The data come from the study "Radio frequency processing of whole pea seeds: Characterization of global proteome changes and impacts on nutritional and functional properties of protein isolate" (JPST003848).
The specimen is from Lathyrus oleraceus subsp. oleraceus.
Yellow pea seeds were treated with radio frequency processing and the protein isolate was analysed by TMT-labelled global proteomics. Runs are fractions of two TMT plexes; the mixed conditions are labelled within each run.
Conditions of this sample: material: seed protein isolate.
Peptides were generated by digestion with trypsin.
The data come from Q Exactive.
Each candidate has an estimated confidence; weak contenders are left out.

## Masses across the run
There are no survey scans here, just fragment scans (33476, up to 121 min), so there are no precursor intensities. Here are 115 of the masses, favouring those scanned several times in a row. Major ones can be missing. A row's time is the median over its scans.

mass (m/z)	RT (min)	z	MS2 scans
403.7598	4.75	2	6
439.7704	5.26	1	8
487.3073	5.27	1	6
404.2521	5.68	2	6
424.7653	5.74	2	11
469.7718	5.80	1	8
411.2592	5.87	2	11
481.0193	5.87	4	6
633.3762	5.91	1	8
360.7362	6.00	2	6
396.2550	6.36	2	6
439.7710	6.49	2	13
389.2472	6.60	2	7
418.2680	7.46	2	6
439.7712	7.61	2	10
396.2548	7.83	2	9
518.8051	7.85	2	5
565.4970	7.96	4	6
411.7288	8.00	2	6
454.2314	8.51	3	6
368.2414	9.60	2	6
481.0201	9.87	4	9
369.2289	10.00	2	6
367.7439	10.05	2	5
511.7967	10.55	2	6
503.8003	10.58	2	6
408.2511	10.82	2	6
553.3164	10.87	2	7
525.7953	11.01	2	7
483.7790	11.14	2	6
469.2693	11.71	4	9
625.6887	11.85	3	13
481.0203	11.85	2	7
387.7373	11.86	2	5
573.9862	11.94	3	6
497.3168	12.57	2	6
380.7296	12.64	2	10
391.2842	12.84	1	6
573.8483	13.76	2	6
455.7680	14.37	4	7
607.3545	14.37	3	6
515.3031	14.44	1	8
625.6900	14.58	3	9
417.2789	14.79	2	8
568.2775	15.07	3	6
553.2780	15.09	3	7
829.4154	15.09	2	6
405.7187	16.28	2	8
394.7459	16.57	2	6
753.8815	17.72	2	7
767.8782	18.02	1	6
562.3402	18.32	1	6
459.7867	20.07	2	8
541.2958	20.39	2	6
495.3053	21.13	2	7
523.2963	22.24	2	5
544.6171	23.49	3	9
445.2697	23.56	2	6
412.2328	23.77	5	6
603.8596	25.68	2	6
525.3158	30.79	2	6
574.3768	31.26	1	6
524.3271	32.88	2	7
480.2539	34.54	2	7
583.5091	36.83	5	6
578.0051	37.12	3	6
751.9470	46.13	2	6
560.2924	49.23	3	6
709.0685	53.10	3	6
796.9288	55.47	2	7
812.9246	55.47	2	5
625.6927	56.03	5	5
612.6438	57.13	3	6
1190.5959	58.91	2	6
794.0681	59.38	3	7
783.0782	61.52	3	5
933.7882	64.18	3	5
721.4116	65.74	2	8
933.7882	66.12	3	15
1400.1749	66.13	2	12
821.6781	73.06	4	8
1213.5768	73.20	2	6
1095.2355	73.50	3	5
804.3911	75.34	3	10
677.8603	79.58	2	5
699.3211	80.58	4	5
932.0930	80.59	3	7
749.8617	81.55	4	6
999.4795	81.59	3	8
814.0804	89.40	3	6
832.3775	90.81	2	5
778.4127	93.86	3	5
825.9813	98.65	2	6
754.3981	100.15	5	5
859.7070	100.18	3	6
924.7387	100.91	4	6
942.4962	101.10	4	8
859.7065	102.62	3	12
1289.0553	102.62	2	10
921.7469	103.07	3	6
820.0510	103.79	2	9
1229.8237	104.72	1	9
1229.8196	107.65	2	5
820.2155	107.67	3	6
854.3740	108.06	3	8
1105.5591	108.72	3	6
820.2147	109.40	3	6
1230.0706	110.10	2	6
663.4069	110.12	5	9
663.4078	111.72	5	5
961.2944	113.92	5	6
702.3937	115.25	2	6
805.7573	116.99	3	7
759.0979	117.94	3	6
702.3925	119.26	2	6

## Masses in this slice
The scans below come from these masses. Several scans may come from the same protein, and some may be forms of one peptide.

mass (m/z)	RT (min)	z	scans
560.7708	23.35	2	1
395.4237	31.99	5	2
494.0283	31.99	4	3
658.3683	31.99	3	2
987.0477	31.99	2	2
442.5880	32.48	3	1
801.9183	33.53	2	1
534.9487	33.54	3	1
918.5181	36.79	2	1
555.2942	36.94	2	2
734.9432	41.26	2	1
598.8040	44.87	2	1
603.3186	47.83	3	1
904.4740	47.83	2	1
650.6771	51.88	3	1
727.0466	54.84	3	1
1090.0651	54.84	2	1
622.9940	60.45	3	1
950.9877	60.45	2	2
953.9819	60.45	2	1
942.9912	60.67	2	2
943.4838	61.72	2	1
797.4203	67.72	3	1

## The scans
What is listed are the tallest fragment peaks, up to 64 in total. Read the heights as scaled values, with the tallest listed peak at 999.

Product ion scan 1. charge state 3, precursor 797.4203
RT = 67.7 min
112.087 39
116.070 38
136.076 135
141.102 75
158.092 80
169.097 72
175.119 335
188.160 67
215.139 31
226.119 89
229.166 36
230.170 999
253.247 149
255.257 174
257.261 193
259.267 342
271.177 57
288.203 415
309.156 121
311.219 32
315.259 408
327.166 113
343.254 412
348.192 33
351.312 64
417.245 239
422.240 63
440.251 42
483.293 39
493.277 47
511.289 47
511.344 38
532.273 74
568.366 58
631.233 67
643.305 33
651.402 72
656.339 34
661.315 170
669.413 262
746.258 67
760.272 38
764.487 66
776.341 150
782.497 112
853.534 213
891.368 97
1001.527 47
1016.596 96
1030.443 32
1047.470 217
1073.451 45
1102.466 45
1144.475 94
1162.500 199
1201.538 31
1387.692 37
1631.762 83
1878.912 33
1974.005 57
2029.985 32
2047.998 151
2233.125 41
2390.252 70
Best match: [TMT6plex]-LPAGTIAYLVN[Deamidated]RDDEDELR
Assignment confidence: highly likely
From: Cupin type-1 domain-containing protein (KIW84_050650, A0A9D5AEW2)
Assigned peaks:
imm. R-NH3 112.087
imm. Y 136.076
int. PA-CO 141.102
y(1)-NH3 158.092
int. PA 169.097
y(1) 175.119
int. TI 215.139
int. PAG 226.119
intact tag 230.170
y(2)-NH3 271.177
y(2) 288.203
a(1) 315.259
int. PAGT 327.166
b(1) 343.254
int. IAY 348.192
y(3) 417.245
int. PAGTI 440.251
int. PAGTIA 511.289
b(3) 511.344
y(4) 532.273
b(4) 568.366
y(5)-H2O 643.305
b(5)-H2O 651.402
y(5) 661.315
b(5) 669.413
b(6)-H2O 764.487
y(6) 776.341
b(6) 782.497
b(7) 853.534
y(7) 891.368
b(8) 1016.596
y(8)-NH3 1030.443
y(8) 1047.470
y(9) 1162.500
b(16) 1974.005
y(18)-H2O 2029.985
y(18) 2047.998
parent 2390.252

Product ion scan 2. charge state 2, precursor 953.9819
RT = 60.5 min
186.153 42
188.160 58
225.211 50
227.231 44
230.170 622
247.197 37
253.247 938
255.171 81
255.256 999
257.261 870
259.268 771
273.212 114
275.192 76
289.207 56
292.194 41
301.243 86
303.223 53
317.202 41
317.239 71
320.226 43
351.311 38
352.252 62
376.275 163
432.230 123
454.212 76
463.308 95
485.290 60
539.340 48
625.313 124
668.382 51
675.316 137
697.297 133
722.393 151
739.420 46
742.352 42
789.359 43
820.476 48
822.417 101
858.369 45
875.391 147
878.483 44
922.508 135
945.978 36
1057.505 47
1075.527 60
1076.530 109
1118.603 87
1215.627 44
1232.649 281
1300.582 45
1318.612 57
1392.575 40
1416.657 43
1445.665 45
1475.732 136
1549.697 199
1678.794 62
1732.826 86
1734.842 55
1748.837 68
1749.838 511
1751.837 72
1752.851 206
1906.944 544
Best match: [TMT6plex]-SDQDNPFIFESK[TMT6plex] + a sodium ion in place of a proton (+21.982 Da) (site open)
Assignment confidence: about even
From: Cupin type-1 domain-containing protein (KIW84_050650, A0A9D5AEW2), if the peptide is right
Assigned peaks:
intact tag 230.170
a(1) 289.207
b(1) 317.202
y(1) 376.275
b(2) 432.230
y(2) 463.308
b(4) 675.316
b(5) 789.359
y(7) 1118.603
y(8)-NH3 1215.627
y(8) 1232.649
y(10) 1475.732
parent 1906.944

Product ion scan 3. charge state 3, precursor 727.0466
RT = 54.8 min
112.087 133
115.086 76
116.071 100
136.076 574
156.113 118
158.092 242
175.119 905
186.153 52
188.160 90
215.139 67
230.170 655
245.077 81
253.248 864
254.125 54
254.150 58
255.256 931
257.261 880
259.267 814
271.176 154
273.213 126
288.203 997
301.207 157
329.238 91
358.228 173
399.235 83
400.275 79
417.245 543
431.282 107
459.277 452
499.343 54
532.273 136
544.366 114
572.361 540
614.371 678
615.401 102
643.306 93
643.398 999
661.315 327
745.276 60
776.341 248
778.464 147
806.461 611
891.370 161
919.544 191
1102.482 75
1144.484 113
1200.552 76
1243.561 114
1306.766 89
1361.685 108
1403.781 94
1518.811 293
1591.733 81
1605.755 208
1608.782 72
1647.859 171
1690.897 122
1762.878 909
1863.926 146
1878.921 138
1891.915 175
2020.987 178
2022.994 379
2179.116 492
Compared with scan 1, the neutral mass is about 211.12 Da lighter. Shared peaks include that scan's y(1), y(2), y(3), y(4), y(5), y(6) and y(7). Moved by the same mass: that scan's b(16) to 1762.878 (b(14) here).
Best match: [TMT6plex]-AGTIAYLVNRDDEDELR
Assignment confidence: almost certain
From: Cupin type-1 domain-containing protein (KIW84_050650, A0A9D5AEW2)
Assigned peaks:
imm. R-NH3 112.087
imm. Y 136.076
y(1)-NH3 158.092
y(1) 175.119
int. TI 215.139
intact tag 230.170
int. DE 245.077
y(2)-NH3 271.176
a(1) 273.213
y(2) 288.203
b(1) 301.207
b(2) 358.228
y(3)-H2O 399.235
y(3) 417.245
a(3) 431.282
b(3) 459.277
y(4) 532.273
a(4) 544.366
b(4) 572.361
a(5) 615.401
y(5)-H2O 643.306
b(5) 643.398
y(5) 661.315
y(6) 776.341
a(6) 778.464
b(6) 806.461
y(7) 891.370
b(7) 919.544
y(9)-NH3 1144.484
y(10)-NH3 1243.561
b(11) 1403.781
b(12) 1518.811
b(13) 1647.859
b(14) 1762.878
a(15) 1863.926
y(16) 1878.921
b(15) 1891.915
parent 2179.116

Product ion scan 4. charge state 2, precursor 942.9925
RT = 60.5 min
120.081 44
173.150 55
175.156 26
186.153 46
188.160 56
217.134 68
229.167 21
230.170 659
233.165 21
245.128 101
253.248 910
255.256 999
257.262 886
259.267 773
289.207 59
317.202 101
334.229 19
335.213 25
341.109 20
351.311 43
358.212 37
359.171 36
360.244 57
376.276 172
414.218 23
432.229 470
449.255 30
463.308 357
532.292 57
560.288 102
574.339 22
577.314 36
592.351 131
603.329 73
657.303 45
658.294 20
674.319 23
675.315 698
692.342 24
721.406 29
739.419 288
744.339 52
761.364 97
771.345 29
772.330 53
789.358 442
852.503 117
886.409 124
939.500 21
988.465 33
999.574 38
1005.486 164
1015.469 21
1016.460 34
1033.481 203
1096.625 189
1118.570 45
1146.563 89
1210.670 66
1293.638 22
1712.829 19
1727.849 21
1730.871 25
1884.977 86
Best match: [TMT6plex]-SDQDNPFIFESK[TMT6plex]
Assignment confidence: almost certain
From: Cupin type-1 domain-containing protein (KIW84_050650, A0A9D5AEW2)
Assigned peaks:
imm. F 120.081
int. PF-CO 217.134
intact tag 230.170
int. PF 245.128
a(1) 289.207
b(1) 317.202
int. PFI 358.212
int. NPF 359.171
y(1) 376.276
b(2)-H2O 414.218
b(2) 432.229
y(2) 463.308
a(3) 532.292
b(3) 560.288
y(3)-H2O 574.339
y(3) 592.351
b(4)-H2O 657.303
b(4)-NH3 658.294
b(4) 675.315
y(4)-H2O 721.406
y(4) 739.419
a(5) 761.364
b(5)-H2O 771.345
b(5)-NH3 772.330
b(5) 789.358
y(5) 852.503
b(6) 886.409
y(6) 999.574
a(7) 1005.486
b(7)-H2O 1015.469
b(7)-NH3 1016.460
b(7) 1033.481
y(7) 1096.625
a(8) 1118.570
b(8) 1146.563
y(8) 1210.670
b(9) 1293.638
parent 1884.977

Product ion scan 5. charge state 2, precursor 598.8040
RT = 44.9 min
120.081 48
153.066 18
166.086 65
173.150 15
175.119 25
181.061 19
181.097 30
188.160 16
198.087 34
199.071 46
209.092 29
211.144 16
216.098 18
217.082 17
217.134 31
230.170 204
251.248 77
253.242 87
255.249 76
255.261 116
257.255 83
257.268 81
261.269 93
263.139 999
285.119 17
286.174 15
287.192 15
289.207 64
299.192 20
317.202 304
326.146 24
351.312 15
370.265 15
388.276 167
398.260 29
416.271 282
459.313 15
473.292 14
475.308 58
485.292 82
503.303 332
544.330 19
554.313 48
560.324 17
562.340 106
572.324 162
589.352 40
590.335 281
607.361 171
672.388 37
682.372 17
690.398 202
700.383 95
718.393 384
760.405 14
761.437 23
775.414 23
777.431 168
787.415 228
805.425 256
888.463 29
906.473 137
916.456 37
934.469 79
Best match: [TMT6plex]-SVSSQSEPF
Assignment confidence: almost certain
From: a variant or close relative of Cupin type-1 domain-containing protein (KIW84_050650, A0A9D5AEW2)
Assigned peaks:
imm. F 120.081
y(1) 166.086
int. SQ-H2O 198.087
int. SE-H2O 199.071
int. SQ 216.098
int. SE 217.082
intact tag 230.170
y(2) 263.139
a(1) 289.207
b(1) 317.202
a(2) 388.276
b(2)-H2O 398.260
b(2) 416.271
a(3) 475.308
b(3)-H2O 485.292
b(3) 503.303
a(4) 562.340
b(4)-H2O 572.324
b(4) 590.335
a(5) 690.398
b(5)-H2O 700.383
b(5) 718.393
a(6) 777.431
b(6)-H2O 787.415
b(6) 805.425
a(7) 906.473
b(7)-H2O 916.456
b(7) 934.469

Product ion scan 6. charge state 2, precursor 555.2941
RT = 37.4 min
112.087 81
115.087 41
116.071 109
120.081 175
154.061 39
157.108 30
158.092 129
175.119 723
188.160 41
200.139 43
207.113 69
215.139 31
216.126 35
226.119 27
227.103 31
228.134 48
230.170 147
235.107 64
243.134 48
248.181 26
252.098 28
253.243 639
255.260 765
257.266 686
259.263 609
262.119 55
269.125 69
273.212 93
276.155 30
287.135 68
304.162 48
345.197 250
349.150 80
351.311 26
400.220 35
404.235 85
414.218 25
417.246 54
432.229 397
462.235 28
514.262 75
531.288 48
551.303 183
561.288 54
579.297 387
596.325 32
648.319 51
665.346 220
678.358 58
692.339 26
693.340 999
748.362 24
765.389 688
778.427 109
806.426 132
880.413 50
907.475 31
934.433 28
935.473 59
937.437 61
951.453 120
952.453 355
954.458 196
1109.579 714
Best match: [TMT6plex]-DSFNLER
Assignment confidence: almost certain
From: Cupin type-1 domain-containing protein (KIW84_050650, A0A9D5AEW2)
Assigned peaks:
imm. R-NH3 112.087
imm. F 120.081
y(1)-H2O 157.108
y(1)-NH3 158.092
y(1) 175.119
int. NL-CO 200.139
int. SF-CO 207.113
int. LE-CO 215.139
int. NL 228.134
intact tag 230.170
int. SF 235.107
int. LE 243.134
int. FN 262.119
y(2)-NH3 287.135
y(2) 304.162
b(1) 345.197
int. SFN 349.150
y(3)-NH3 400.220
a(2) 404.235
b(2)-H2O 414.218
y(3) 417.246
b(2) 432.229
int. SFNL 462.235
y(4)-NH3 514.262
y(4) 531.288
a(3) 551.303
b(3)-H2O 561.288
b(3) 579.297
a(4) 665.346
y(5) 678.358
b(4) 693.340
y(6)-NH3 748.362
y(6) 765.389
a(5) 778.427
b(5) 806.426
a(6) 907.475
b(6) 935.473
parent 1109.579

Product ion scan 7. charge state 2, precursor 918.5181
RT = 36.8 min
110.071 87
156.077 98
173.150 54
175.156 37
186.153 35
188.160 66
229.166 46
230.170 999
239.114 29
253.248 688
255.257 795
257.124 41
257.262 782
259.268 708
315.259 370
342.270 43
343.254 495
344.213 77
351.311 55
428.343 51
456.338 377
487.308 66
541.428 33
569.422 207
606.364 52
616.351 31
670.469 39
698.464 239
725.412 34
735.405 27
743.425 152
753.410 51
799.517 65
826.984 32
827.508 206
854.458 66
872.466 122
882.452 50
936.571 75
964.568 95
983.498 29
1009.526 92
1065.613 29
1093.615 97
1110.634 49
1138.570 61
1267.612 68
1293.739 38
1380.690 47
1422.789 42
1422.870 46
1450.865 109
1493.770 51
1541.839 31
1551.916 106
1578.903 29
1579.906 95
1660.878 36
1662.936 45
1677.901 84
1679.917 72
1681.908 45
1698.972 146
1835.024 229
Best match: [TMT6plex]-ILLEEHEK[TMT6plex]ETH
Assignment confidence: almost certain
From: Cupin type-1 domain-containing protein (KIW84_050650, A0A9D5AEW2)
Assigned peaks:
imm. H 110.071
y(1) 156.077
intact tag 230.170
y(2)-H2O 239.114
y(2) 257.124
a(1) 315.259
b(1) 343.254
a(2) 428.343
b(2) 456.338
a(3) 541.428
b(3) 569.422
int. EK[TMT6plex]E 616.351
a(4) 670.469
b(4) 698.464
y(4)-H2O 725.412
y(4) 743.425
int. EHEK[TMT6plex] 753.410
a(5) 799.517
b(5) 827.508
y(5)-H2O 854.458
y(5) 872.466
a(6) 936.571
b(6) 964.568
y(6) 1009.526
a(7) 1065.613
b(7) 1093.615
y(7) 1138.570
y(8) 1267.612
y(9) 1380.690
a(8) 1422.870
b(8) 1450.865
y(10) 1493.770
a(9) 1551.916
b(9) 1579.906
b(10)-H2O 1662.936

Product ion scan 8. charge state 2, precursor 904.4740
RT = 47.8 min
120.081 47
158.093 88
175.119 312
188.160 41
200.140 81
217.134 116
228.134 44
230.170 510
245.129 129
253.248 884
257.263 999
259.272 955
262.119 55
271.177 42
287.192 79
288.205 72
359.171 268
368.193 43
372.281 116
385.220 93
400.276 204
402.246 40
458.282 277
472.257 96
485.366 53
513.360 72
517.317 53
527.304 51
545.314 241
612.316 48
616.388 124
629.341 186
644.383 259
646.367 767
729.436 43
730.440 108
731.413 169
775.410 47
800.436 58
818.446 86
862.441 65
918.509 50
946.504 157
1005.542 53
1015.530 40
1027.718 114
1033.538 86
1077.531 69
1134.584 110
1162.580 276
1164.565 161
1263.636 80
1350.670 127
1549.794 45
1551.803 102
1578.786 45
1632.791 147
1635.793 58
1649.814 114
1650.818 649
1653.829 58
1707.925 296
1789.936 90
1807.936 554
Best match: [TMT6plex]-K[Succinyl]SVSSQSEPFNLR
Assignment confidence: highly likely
From: a variant or close relative of Cupin type-1 domain-containing protein (KIW84_050650, A0A9D5AEW2)
Assigned peaks:
imm. F 120.081
y(1)-NH3 158.093
y(1) 175.119
intact tag 230.170
y(2)-NH3 271.177
y(2) 288.205
int. PFN 359.171
y(3)-NH3 385.220
y(3) 402.246
b(1) 458.282
int. PFNL 472.257
a(2) 517.317
b(2)-H2O 527.304
b(2) 545.314
a(3) 616.388
y(5)-NH3 629.341
b(3) 644.383
y(5) 646.367
b(4) 731.413
y(6) 775.410
b(5)-H2O 800.436
b(5) 818.446
y(7) 862.441
a(6) 918.509
b(6) 946.504
a(7) 1005.542
b(7)-H2O 1015.530
b(7) 1033.538
y(9) 1077.531
a(8) 1134.584
b(8) 1162.580
y(10) 1164.565
y(11) 1263.636
y(12) 1350.670
parent 1807.936

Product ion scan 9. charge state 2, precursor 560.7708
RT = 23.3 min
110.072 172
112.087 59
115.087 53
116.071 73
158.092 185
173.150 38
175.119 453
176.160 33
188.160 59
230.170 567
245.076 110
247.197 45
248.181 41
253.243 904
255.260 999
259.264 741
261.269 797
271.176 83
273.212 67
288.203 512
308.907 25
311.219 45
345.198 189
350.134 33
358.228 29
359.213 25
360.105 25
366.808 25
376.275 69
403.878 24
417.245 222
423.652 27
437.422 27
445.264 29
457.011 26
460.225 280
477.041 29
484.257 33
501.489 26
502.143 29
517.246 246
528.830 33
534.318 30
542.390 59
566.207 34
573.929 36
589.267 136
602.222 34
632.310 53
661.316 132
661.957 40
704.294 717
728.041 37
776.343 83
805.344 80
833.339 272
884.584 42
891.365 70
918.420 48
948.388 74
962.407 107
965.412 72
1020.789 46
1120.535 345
Relative to scan 3, the neutral mass is about 1058.59 Da lighter. Recurring here: scan 3's y(1), y(2), y(3), y(5) and y(6). Moved by the same mass: scan 3's b(11) to 345.198 (b(1) here), b(12) to 460.225 (b(2) here), b(13) to 589.267 (b(3) here), b(14) to 704.294 (b(4) here), b(15) to 833.339 (b(5) here).
Best match: [TMT6plex]-DDEDELR
Assignment confidence: almost certain
From: Cupin type-1 domain-containing protein (KIW84_050650, A0A9D5AEW2)
Assigned peaks:
imm. R-NH3 112.087
y(1)-NH3 158.092
y(1) 175.119
intact tag 230.170
y(2)-NH3 271.176
y(2) 288.203
b(1) 345.198
int. DED 360.105
y(3) 417.245
b(2) 460.225
b(3) 589.267
y(5) 661.316
b(4) 704.294
y(6) 776.343
a(5) 805.344
b(5) 833.339
parent 1120.535

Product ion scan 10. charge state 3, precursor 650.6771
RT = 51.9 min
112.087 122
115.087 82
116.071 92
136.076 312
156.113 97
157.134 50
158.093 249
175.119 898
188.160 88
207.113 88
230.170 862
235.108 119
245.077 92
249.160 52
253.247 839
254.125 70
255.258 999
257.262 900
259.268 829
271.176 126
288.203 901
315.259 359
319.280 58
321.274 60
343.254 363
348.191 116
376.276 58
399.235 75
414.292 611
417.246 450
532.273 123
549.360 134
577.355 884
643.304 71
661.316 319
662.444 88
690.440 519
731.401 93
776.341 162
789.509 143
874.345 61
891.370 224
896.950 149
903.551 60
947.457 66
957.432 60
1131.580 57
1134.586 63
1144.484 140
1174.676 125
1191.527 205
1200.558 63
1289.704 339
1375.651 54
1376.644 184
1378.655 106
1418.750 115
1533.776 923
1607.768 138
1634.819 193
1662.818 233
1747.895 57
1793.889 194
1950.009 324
Against scan 3, this peptide measures about 229.11 Da lighter. Recurring here: scan 3's y(1), y(2), y(3), y(4), y(5), y(6) and y(7). Moved by the same mass: that scan's b(4) to 343.254 (b(1) here), b(5) to 414.292 (b(2) here), b(6) to 577.355 (b(3) here), b(7) to 690.440 (b(4) here), b(11) to 1174.676 (b(8) here).
Best match: [TMT6plex]-IAYLVNRDDEDELR
Assignment confidence: almost certain
From: Cupin type-1 domain-containing protein (KIW84_050650, A0A9D5AEW2)
Assigned peaks:
imm. R-NH3 112.087
imm. Y 136.076
y(1)-NH3 158.093
y(1) 175.119
int. AY-CO 207.113
intact tag 230.170
int. AY 235.108
int. DE 245.077
y(2)-NH3 271.176
y(2) 288.203
a(1) 315.259
b(1) 343.254
int. AYL 348.191
y(3)-H2O 399.235
b(2) 414.292
y(3) 417.246
y(4) 532.273
a(3) 549.360
b(3) 577.355
y(5)-H2O 643.304
y(5) 661.316
a(4) 662.444
b(4) 690.440
y(6) 776.341
b(5) 789.509
y(7)-NH3 874.345
y(7) 891.370
b(6) 903.551
y(9)-NH3 1144.484
b(8) 1174.676
b(9) 1289.704
b(10) 1418.750
b(11) 1533.776
y(13) 1607.768
a(12) 1634.819
b(12) 1662.818
parent 1950.009

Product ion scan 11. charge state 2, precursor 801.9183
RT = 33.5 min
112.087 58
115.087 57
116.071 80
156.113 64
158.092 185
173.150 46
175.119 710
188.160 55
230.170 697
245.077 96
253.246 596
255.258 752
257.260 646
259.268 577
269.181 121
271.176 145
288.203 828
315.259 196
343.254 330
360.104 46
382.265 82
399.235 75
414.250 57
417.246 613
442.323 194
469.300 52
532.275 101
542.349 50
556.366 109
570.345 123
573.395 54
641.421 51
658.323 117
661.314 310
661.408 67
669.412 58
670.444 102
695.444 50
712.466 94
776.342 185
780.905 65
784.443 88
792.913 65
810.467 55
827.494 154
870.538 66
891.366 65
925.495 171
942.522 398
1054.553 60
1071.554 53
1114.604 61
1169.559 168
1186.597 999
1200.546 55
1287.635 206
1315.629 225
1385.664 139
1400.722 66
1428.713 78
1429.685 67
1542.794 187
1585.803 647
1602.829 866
Compared with scan 10, this peptide measures about 347.19 Da lighter. Shared peaks include scan 10's b(1), y(1), y(2), y(3), y(4), y(5), y(6) and y(7). Shifted by that mass: scan 10's b(5) to 442.323 (b(2) here), b(6) to 556.366 (b(3) here), b(8) to 827.494 (b(5) here), b(9) to 942.522 (b(6) here), b(10) to 1071.554 (b(7) here).
Best match: [TMT6plex]-LVNRDDEDELR
Assignment confidence: almost certain
From: Cupin type-1 domain-containing protein (KIW84_050650, A0A9D5AEW2)
Assigned peaks:
imm. R-NH3 112.087
y(1)-NH3 158.092
y(1) 175.119
intact tag 230.170
int. DE 245.077
y(2)-NH3 271.176
y(2) 288.203
a(1) 315.259
b(1) 343.254
int. DDE 360.104
y(3)-H2O 399.235
b(5)++ 414.250
y(3) 417.246
b(2) 442.323
y(4) 532.275
b(3) 556.366
b(9)++ 658.323
y(5) 661.314
b(4)-NH3 695.444
b(4) 712.466
y(6) 776.342
parent-H2O++ 792.913
b(5)-NH3 810.467
b(5) 827.494
y(7) 891.366
b(6)-NH3 925.495
b(6) 942.522
b(7) 1071.554
b(8)-NH3 1169.559
b(8) 1186.597
a(9) 1287.635
b(9) 1315.629
a(10) 1400.722
b(10) 1428.713
parent 1602.829

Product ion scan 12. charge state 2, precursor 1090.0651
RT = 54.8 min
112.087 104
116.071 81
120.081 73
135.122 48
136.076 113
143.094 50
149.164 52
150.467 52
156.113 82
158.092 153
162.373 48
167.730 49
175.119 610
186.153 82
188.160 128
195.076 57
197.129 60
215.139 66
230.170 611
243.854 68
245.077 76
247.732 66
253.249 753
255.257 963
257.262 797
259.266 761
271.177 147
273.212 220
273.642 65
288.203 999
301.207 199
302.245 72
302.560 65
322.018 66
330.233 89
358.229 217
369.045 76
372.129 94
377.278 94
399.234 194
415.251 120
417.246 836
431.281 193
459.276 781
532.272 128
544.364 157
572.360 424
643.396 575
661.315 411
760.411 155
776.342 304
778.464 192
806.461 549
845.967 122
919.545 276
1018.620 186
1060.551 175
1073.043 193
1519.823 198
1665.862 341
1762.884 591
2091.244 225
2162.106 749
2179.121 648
The same neutral mass as scan 3, at another charge and at about the same time. The peaks in common include scan 3's b(7), b(14), y(1), y(2), y(3), y(4), y(5) and y(6).
Best match: [TMT6plex]-AGTIAYLVNRDDEDELR
Assignment confidence: almost certain
From: Cupin type-1 domain-containing protein (KIW84_050650, A0A9D5AEW2)
Assigned peaks:
imm. R-NH3 112.087
imm. Y 136.076
y(1)-NH3 158.092
y(1) 175.119
int. TI-H2O 197.129
int. TI 215.139
intact tag 230.170
int. DE 245.077
y(2)-NH3 271.177
a(1) 273.212
y(2) 288.203
b(1) 301.207
a(2) 330.233
b(2) 358.229
y(3)-H2O 399.234
y(3) 417.246
a(3) 431.281
b(3) 459.276
y(4) 532.272
a(4) 544.364
b(4) 572.360
b(5) 643.396
y(5) 661.315
y(6) 776.342
a(6) 778.464
b(6) 806.461
b(7) 919.545
b(8) 1018.620
b(14) 1762.884
parent 2179.121

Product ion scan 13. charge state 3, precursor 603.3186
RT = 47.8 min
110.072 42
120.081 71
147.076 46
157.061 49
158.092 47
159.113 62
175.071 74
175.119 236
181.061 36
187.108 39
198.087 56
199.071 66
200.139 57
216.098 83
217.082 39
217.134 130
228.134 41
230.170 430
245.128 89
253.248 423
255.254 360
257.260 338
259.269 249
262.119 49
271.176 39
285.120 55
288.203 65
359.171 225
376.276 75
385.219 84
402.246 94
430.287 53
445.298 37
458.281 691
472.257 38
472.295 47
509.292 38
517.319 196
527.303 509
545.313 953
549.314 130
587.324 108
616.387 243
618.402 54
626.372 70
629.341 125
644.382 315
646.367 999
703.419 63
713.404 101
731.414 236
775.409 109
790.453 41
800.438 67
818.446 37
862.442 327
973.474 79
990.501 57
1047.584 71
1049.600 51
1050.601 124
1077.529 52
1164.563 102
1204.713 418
The same neutral mass as scan 8, in a different charge state and at about the same time. Recurring here: that scan's y(1), y(2), y(3), y(5), y(6), y(7), y(9) and y(10).
Best match: [TMT6plex]-K[Succinyl]SVSSQSEPFNLR
Assignment confidence: highly likely
From: a variant or close relative of Cupin type-1 domain-containing protein (KIW84_050650, A0A9D5AEW2)
Assigned peaks:
imm. F 120.081
int. SS-CO 147.076
int. SS-H2O 157.061
y(1)-NH3 158.092
int. SV-CO 159.113
int. SS 175.071
y(1) 175.119
int. SV 187.108
int. SQ-H2O 198.087
int. SE-H2O 199.071
int. NL-CO 200.139
int. SQ 216.098
int. SE 217.082
int. PF-CO 217.134
int. NL 228.134
intact tag 230.170
int. PF 245.128
int. FN 262.119
y(2)-NH3 271.176
y(2) 288.203
int. PFN 359.171
y(3)-NH3 385.219
y(3) 402.246
a(1) 430.287
b(1) 458.281
int. PFNL 472.257
a(2) 517.319
b(2)-H2O 527.303
b(2) 545.313
y(4) 549.314
a(3) 616.387
b(3)-H2O 626.372
y(5)-NH3 629.341
b(3) 644.382
y(5) 646.367
a(4) 703.419
b(4)-H2O 713.404
b(4) 731.414
y(6) 775.409
a(5) 790.453
b(5)-H2O 800.438
b(5) 818.446
y(7) 862.442
y(8)-NH3 973.474
y(8) 990.501
y(9) 1077.529
y(10) 1164.563

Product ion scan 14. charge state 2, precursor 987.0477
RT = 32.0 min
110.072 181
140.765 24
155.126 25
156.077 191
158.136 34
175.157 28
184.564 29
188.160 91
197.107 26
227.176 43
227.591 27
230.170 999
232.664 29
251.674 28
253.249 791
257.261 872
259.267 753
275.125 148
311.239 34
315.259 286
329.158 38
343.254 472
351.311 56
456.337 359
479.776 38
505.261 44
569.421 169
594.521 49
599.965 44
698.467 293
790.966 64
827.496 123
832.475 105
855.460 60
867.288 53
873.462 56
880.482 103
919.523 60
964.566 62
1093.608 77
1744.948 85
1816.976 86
Relative to scan 7, the neutral mass is about 137.06 Da heavier. Shared peaks include that scan's b(1), b(2), b(3), b(4), b(6), b(7) and y(1). Shifted by that mass: that scan's y(4) to 880.482 (y(5) here).
Best match: [TMT6plex]-ILLEEHEK[TMT6plex]ETHH
Assignment confidence: almost certain
From: Cupin type-1 domain-containing protein (KIW84_050650, A0A9D5AEW2)
Assigned peaks:
imm. H 110.072
y(1) 156.077
intact tag 230.170
y(2)-H2O 275.125
a(1) 315.259
b(1) 343.254
b(2) 456.337
y(6)++ 505.261
b(3) 569.421
b(4) 698.467
b(10)-NH3++ 832.475
y(5) 880.482
b(6) 964.566
b(7) 1093.608

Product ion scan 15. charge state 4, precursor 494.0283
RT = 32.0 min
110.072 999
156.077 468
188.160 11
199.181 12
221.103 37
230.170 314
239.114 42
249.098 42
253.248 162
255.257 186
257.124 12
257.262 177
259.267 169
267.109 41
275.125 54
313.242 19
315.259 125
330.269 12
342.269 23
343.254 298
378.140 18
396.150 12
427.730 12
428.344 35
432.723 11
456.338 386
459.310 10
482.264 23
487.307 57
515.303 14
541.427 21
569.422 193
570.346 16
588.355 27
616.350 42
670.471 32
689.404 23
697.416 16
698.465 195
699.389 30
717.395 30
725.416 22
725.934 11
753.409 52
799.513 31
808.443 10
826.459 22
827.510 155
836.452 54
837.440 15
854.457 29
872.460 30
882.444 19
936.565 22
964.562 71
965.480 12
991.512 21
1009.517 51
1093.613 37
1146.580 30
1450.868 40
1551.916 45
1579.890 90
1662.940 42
Same neutral mass as scan 14, at another charge and at about the same time. Shared peaks include that scan's b(1), b(2), b(3), b(4), b(6), b(7) and y(1).
Best match: [TMT6plex]-ILLEEHEK[TMT6plex]ETHH
Assignment confidence: almost certain
From: Cupin type-1 domain-containing protein (KIW84_050650, A0A9D5AEW2)
Assigned peaks:
imm. H 110.072
y(1) 156.077
int. TH-H2O 221.103
intact tag 230.170
int. TH 239.114
int. EH-H2O 249.098
int. EH 267.109
y(2)-H2O 275.125
a(1) 315.259
b(1) 343.254
int. EEH-H2O 378.140
int. EEH 396.150
a(2) 428.344
b(2) 456.338
int. EK[TMT6plex]-CO 459.310
int. EK[TMT6plex] 487.307
a(3) 541.427
b(3) 569.422
int. K[TMT6plex]ET-H2O 570.346
int. K[TMT6plex]ET 588.355
int. EK[TMT6plex]E 616.350
a(4) 670.471
b(4) 698.465
int. EK[TMT6plex]ET 717.395
int. K[TMT6plex]ETH 725.416
b(8)++ 725.934
int. EHEK[TMT6plex] 753.409
a(5) 799.513
b(5) 827.510
a(6) 936.565
b(6) 964.562
y(6)-H2O 991.512
y(6) 1009.517
b(7) 1093.613
y(7) 1146.580
b(8) 1450.868
a(9) 1551.916
b(9) 1579.890
b(10)-H2O 1662.940

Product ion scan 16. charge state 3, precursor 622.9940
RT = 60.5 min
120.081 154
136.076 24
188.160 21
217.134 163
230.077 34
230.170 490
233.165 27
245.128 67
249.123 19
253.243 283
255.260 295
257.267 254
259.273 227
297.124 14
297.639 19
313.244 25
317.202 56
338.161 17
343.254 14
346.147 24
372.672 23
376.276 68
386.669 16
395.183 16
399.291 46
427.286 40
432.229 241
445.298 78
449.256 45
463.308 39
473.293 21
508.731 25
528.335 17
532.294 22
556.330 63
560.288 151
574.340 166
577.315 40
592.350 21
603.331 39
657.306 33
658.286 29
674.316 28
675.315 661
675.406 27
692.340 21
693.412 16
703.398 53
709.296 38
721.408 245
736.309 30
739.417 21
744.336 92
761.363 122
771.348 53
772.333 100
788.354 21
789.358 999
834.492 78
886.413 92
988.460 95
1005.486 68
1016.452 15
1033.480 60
Best match: no reliable match

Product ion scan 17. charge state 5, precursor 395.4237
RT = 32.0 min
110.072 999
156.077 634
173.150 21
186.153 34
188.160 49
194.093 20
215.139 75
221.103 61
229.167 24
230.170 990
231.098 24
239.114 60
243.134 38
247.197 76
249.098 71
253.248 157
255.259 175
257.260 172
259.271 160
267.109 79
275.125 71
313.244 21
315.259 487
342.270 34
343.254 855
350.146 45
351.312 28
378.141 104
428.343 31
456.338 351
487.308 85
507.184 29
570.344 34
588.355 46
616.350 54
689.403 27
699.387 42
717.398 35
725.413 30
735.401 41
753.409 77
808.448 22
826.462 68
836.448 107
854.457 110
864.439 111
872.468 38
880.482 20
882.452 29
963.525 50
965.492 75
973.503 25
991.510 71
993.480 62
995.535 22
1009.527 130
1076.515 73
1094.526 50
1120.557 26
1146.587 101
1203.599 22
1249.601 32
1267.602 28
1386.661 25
The same neutral mass as scan 14, at another charge and at about the same time. Shared peaks include that scan's b(1), b(2), y(1) and y(5).
Best match: [TMT6plex]-ILLEEHEK[TMT6plex]ETHH
Assignment confidence: almost certain
From: Cupin type-1 domain-containing protein (KIW84_050650, A0A9D5AEW2)
Assigned peaks:
imm. H 110.072
y(1) 156.077
int. LE-CO 215.139
int. TH-H2O 221.103
intact tag 230.170
int. ET 231.098
int. TH 239.114
int. LE 243.134
int. EH-H2O 249.098
int. EH 267.109
y(2)-H2O 275.125
a(1) 315.259
b(1) 343.254
a(2) 428.343
b(2) 456.338
int. EK[TMT6plex] 487.308
int. K[TMT6plex]ET-H2O 570.344
int. K[TMT6plex]ET 588.355
int. EK[TMT6plex]E 616.350
int. EK[TMT6plex]ET 717.398
int. K[TMT6plex]ETH 725.413
int. EHEK[TMT6plex] 753.409
y(5) 880.482
y(6)-H2O 991.510
y(6) 1009.527
y(7) 1146.587
y(9)-H2O 1386.661

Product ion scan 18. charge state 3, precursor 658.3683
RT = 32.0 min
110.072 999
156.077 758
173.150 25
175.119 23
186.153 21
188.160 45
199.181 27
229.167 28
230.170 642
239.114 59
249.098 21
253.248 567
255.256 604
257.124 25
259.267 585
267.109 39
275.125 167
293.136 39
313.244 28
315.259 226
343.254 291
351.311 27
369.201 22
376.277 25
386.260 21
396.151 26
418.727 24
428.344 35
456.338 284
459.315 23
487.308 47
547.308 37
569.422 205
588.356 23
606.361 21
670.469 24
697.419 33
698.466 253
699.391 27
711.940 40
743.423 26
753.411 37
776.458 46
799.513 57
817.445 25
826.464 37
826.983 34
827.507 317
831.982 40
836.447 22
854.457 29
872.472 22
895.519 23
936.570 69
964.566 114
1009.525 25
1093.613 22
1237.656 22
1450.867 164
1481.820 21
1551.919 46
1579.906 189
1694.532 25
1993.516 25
The same neutral mass as scan 17, in a different charge state and at about the same time. The peaks in common include that scan's b(1), b(2), y(1) and y(6).
Best match: [TMT6plex]-ILLEEHEK[TMT6plex]ETHH
Assignment confidence: almost certain
From: Cupin type-1 domain-containing protein (KIW84_050650, A0A9D5AEW2)
Assigned peaks:
imm. H 110.072
y(1) 156.077
intact tag 230.170
int. TH 239.114
int. EH-H2O 249.098
int. EH 267.109
y(2)-H2O 275.125
y(2) 293.136
a(1) 315.259
b(1) 343.254
int. EEH 396.151
a(2) 428.344
b(2) 456.338
int. EK[TMT6plex]-CO 459.315
int. EK[TMT6plex] 487.308
b(7)++ 547.308
b(3) 569.422
int. K[TMT6plex]ET 588.356
a(4) 670.469
b(4) 698.466
int. EHEK[TMT6plex] 753.411
a(5) 799.513
b(5) 827.507
b(10)-H2O++ 831.982
a(6) 936.570
b(6) 964.566
y(6) 1009.525
b(7) 1093.613
b(8) 1450.867
a(9) 1551.919
b(9) 1579.906

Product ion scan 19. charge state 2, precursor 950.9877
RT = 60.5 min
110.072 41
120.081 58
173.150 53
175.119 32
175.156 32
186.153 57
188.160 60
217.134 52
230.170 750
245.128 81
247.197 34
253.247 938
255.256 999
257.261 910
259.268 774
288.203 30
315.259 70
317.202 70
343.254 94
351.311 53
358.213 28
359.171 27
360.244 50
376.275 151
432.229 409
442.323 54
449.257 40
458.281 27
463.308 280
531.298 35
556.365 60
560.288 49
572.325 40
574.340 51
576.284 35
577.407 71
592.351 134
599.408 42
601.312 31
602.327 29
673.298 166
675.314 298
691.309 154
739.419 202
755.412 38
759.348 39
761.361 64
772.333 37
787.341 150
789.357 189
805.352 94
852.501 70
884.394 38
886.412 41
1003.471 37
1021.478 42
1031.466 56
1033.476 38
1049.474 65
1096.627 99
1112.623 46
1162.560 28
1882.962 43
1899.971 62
Against scan 4, the neutral mass is about 15.99 Da heavier. The peaks in common include that scan's b(3), b(4), b(5), y(1), y(2), y(3), y(4) and y(5). Shifted by that mass: that scan's b(7) to 1049.474, b(8) to 1162.560, y(7) to 1112.623.
Best match: [TMT6plex]-SDQDNP[Oxidation]FIFESK[TMT6plex]
Assignment confidence: more likely than not
From: Cupin type-1 domain-containing protein (KIW84_050650, A0A9D5AEW2), if the peptide is right
Assigned peaks:
imm. F 120.081
intact tag 230.170
b(1) 317.202
y(1) 376.275
b(2) 432.229
y(2) 463.308
b(3) 560.288
y(3)-H2O 574.340
y(3) 592.351
b(4) 675.314
y(4) 739.419
a(5) 761.361
b(5)-NH3 772.333
b(5) 789.357
y(5) 852.501
b(6)-H2O 884.394
a(7) 1021.478
b(7)-H2O 1031.466
b(7) 1049.474
y(7) 1112.623
b(8) 1162.560

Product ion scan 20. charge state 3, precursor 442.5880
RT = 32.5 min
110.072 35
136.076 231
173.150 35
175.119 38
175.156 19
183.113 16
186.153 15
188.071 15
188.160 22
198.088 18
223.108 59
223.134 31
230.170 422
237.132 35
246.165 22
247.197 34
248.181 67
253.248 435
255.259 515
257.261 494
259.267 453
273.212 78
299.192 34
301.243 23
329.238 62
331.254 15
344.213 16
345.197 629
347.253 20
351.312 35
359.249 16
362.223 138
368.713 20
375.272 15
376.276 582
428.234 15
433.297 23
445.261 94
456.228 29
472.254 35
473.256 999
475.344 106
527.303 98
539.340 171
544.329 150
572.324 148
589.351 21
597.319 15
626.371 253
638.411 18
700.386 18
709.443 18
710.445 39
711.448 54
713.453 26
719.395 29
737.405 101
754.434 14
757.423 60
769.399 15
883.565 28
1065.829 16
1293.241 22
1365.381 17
Best match: [TMT6plex]-N[Deamidated]QVQSYK[TMT6plex]
Assignment confidence: highly likely
From: a variant or close relative of Cupin type-1 domain-containing protein (KIW84_050650, A0A9D5AEW2)
Assigned peaks:
imm. Y 136.076
intact tag 230.170
b(1) 345.197
y(1)-NH3 359.249
y(4)-H2O++ 368.713
y(1) 376.276
a(2) 445.261
b(2)-NH3 456.228
b(2) 473.256
y(2) 539.340
a(3) 544.329
b(3) 572.324
y(3) 626.371
b(4) 700.386
y(4)-NH3 737.405
y(4) 754.434
b(5)-H2O 769.399

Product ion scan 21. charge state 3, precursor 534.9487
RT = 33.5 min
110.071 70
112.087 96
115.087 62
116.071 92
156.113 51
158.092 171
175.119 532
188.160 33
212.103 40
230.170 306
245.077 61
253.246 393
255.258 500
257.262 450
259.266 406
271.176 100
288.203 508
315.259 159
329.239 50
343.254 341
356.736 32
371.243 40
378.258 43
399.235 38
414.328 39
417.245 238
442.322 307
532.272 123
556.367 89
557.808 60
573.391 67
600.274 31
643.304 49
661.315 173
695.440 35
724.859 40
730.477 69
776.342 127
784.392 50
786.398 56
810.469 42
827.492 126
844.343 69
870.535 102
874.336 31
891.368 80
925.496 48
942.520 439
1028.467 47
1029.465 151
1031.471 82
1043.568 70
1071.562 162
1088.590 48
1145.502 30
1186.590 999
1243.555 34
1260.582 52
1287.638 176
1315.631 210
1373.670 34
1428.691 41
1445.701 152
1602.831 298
The same neutral mass as scan 11, at another charge and at about the same time. Shared peaks include that scan's b(9), y(1), y(2), y(3), y(4), y(5), y(6) and y(7).
Best match: [TMT6plex]-LVNRDDEDELR
Assignment confidence: almost certain
From: Cupin type-1 domain-containing protein (KIW84_050650, A0A9D5AEW2)
Assigned peaks:
imm. R-NH3 112.087
y(1)-NH3 158.092
y(1) 175.119
intact tag 230.170
int. DE 245.077
y(2)-NH3 271.176
y(2) 288.203
a(1) 315.259
b(1) 343.254
b(4)++ 356.736
y(3)-H2O 399.235
a(2) 414.328
y(3) 417.245
b(2) 442.322
y(4) 532.272
b(3) 556.367
y(5)-H2O 643.304
y(5) 661.315
b(4)-NH3 695.440
y(6) 776.342
b(5)-NH3 810.469
b(5) 827.492
y(7)-NH3 874.336
y(7) 891.368
b(6)-NH3 925.496
b(6) 942.520
y(8)-H2O 1029.465
a(7) 1043.568
b(7) 1071.562
b(8) 1186.590
y(10)-NH3 1243.555
y(10) 1260.582
a(9) 1287.638
b(9) 1315.631
parent 1602.831

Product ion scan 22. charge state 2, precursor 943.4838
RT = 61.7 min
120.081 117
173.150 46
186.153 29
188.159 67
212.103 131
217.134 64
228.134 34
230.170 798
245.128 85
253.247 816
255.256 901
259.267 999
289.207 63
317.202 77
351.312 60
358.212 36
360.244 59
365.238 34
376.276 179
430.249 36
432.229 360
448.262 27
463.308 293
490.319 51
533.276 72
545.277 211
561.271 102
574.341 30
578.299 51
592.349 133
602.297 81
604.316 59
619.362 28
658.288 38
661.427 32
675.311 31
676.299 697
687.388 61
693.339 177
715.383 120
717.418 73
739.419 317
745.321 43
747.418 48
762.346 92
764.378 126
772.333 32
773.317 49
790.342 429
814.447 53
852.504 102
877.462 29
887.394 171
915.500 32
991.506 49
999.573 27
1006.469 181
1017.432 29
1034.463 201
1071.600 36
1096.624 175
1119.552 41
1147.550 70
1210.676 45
Against scan 4, this peptide measures about 0.98 Da heavier. The peaks in common include that scan's y(1), y(2), y(3), y(4), y(5), y(6), y(7) and y(8). Shifted by that mass: scan 4's b(3) to 561.271, b(4) to 676.299, b(5) to 790.342, b(6) to 887.394, b(7) to 1034.463.
Best match: [TMT6plex]-SDQ[Deamidated]DNPFIFESK[TMT6plex]
Assignment confidence: almost certain
From: Cupin type-1 domain-containing protein (KIW84_050650, A0A9D5AEW2)
Assigned peaks:
imm. F 120.081
intact tag 230.170
a(1) 289.207
b(1) 317.202
int. PFI 358.212
y(1) 376.276
b(2) 432.229
y(2) 463.308
a(3) 533.276
b(3) 561.271
y(3)-H2O 574.341
y(3) 592.349
b(4)-H2O 658.288
b(4) 676.299
y(4) 739.419
a(5) 762.346
b(5)-H2O 772.333
b(5)-NH3 773.317
b(5) 790.342
y(5) 852.504
b(6) 887.394
y(6) 999.573
a(7) 1006.469
b(7)-NH3 1017.432
b(7) 1034.463
y(7) 1096.624
a(8) 1119.552
b(8) 1147.550
y(8) 1210.676

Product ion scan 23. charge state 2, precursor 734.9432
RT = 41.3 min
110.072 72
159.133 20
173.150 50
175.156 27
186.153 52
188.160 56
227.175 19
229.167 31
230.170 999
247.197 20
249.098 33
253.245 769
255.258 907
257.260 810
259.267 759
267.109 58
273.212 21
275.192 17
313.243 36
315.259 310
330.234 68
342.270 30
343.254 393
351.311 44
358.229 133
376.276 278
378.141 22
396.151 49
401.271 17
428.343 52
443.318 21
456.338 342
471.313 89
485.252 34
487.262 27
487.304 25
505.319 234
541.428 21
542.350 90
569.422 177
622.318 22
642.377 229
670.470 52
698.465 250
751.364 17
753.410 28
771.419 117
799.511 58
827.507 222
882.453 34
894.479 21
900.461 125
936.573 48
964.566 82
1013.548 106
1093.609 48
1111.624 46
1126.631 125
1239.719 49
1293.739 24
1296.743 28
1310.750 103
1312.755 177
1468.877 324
Relative to scan 7, this peptide measures about 367.15 Da lighter. The peaks in common include scan 7's b(1), b(2), b(3), b(4), b(5), b(6) and b(7). Moved by the same mass: that scan's y(4) to 376.276 (y(1) here), y(5) to 505.319 (y(2) here), y(6) to 642.377 (y(3) here), y(7) to 771.419 (y(4) here), y(8) to 900.461 (y(5) here).
Best match: [TMT6plex]-ILLEEHEK[TMT6plex]
Assignment confidence: almost certain
From: Cupin type-1 domain-containing protein (KIW84_050650, A0A9D5AEW2)
Assigned peaks:
imm. H 110.072
intact tag 230.170
a(1) 315.259
b(1) 343.254
y(1) 376.276
int. EEH-H2O 378.141
int. EEH 396.151
a(2) 428.343
b(2) 456.338
y(2)-H2O 487.304
y(2) 505.319
a(3) 541.428
b(3) 569.422
y(3) 642.377
a(4) 670.470
b(4) 698.465
y(4)-H2O 753.410
y(4) 771.419
a(5) 799.511
b(5) 827.507
y(5)-H2O 882.453
y(5) 900.461
a(6) 936.573
b(6) 964.566
y(6) 1013.548
b(7) 1093.609
y(7) 1126.631
parent 1468.877

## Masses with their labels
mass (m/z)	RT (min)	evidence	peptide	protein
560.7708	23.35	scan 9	[TMT6plex]-DDEDELR	Cupin type-1 domain-containing protein (A0A9D5AEW2)
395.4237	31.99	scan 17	[TMT6plex]-ILLEEHEK[TMT6plex]ETHH	Cupin type-1 domain-containing protein (A0A9D5AEW2)
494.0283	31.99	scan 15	[TMT6plex]-ILLEEHEK[TMT6plex]ETHH	Cupin type-1 domain-containing protein (A0A9D5AEW2)
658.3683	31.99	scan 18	[TMT6plex]-ILLEEHEK[TMT6plex]ETHH	Cupin type-1 domain-containing protein (A0A9D5AEW2)
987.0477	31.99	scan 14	[TMT6plex]-ILLEEHEK[TMT6plex]ETHH	Cupin type-1 domain-containing protein (A0A9D5AEW2)
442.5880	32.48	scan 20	[TMT6plex]-N[Deamidated]QVQSYK[TMT6plex]	a variant or close relative of Cupin type-1 domain-containing protein (A0A9D5AEW2)
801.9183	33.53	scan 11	[TMT6plex]-LVNRDDEDELR	Cupin type-1 domain-containing protein (A0A9D5AEW2)
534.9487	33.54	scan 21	[TMT6plex]-LVNRDDEDELR	Cupin type-1 domain-containing protein (A0A9D5AEW2)
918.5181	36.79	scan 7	[TMT6plex]-ILLEEHEK[TMT6plex]ETH	Cupin type-1 domain-containing protein (A0A9D5AEW2)
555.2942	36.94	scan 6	[TMT6plex]-DSFNLER	Cupin type-1 domain-containing protein (A0A9D5AEW2)
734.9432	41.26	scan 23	[TMT6plex]-ILLEEHEK[TMT6plex]	Cupin type-1 domain-containing protein (A0A9D5AEW2)
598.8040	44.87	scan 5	[TMT6plex]-SVSSQSEPF	a variant or close relative of Cupin type-1 domain-containing protein (A0A9D5AEW2)
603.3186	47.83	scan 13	[TMT6plex]-K[Succinyl]SVSSQSEPFNLR	a variant or close relative of Cupin type-1 domain-containing protein (A0A9D5AEW2)
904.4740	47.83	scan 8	[TMT6plex]-K[Succinyl]SVSSQSEPFNLR	a variant or close relative of Cupin type-1 domain-containing protein (A0A9D5AEW2)
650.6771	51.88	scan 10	[TMT6plex]-IAYLVNRDDEDELR	Cupin type-1 domain-containing protein (A0A9D5AEW2)
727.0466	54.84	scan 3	[TMT6plex]-AGTIAYLVNRDDEDELR	Cupin type-1 domain-containing protein (A0A9D5AEW2)
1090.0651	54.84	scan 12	[TMT6plex]-AGTIAYLVNRDDEDELR	Cupin type-1 domain-containing protein (A0A9D5AEW2)
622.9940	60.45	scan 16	no label	-
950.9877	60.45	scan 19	[TMT6plex]-SDQDNP[Oxidation]FIFESK[TMT6plex] (uncertain)	Cupin type-1 domain-containing protein (A0A9D5AEW2), if the peptide is right
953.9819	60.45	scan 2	[TMT6plex]-SDQDNPFIFESK[TMT6plex] + a sodium ion in place of a proton (+21.982 Da) (site open) (only a guess)	Cupin type-1 domain-containing protein (A0A9D5AEW2), if the peptide is right
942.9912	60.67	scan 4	[TMT6plex]-SDQDNPFIFESK[TMT6plex]	Cupin type-1 domain-containing protein (A0A9D5AEW2)
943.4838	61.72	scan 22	[TMT6plex]-SDQ[Deamidated]DNPFIFESK[TMT6plex]	Cupin type-1 domain-containing protein (A0A9D5AEW2)
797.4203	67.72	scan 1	[TMT6plex]-LPAGTIAYLVN[Deamidated]RDDEDELR	Cupin type-1 domain-containing protein (A0A9D5AEW2)

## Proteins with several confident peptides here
- Scans 1, 3, 4, 5, 6, 7, 8, 9, 10, 11, 12, 13, 14, 15, 17, 18, 20, 21, 22 and 23: 13 peptides of Cupin type-1 domain-containing protein (KIW84_050650, A0A9D5AEW2) or of its close relatives. Scans 2 and 19 may belong here too.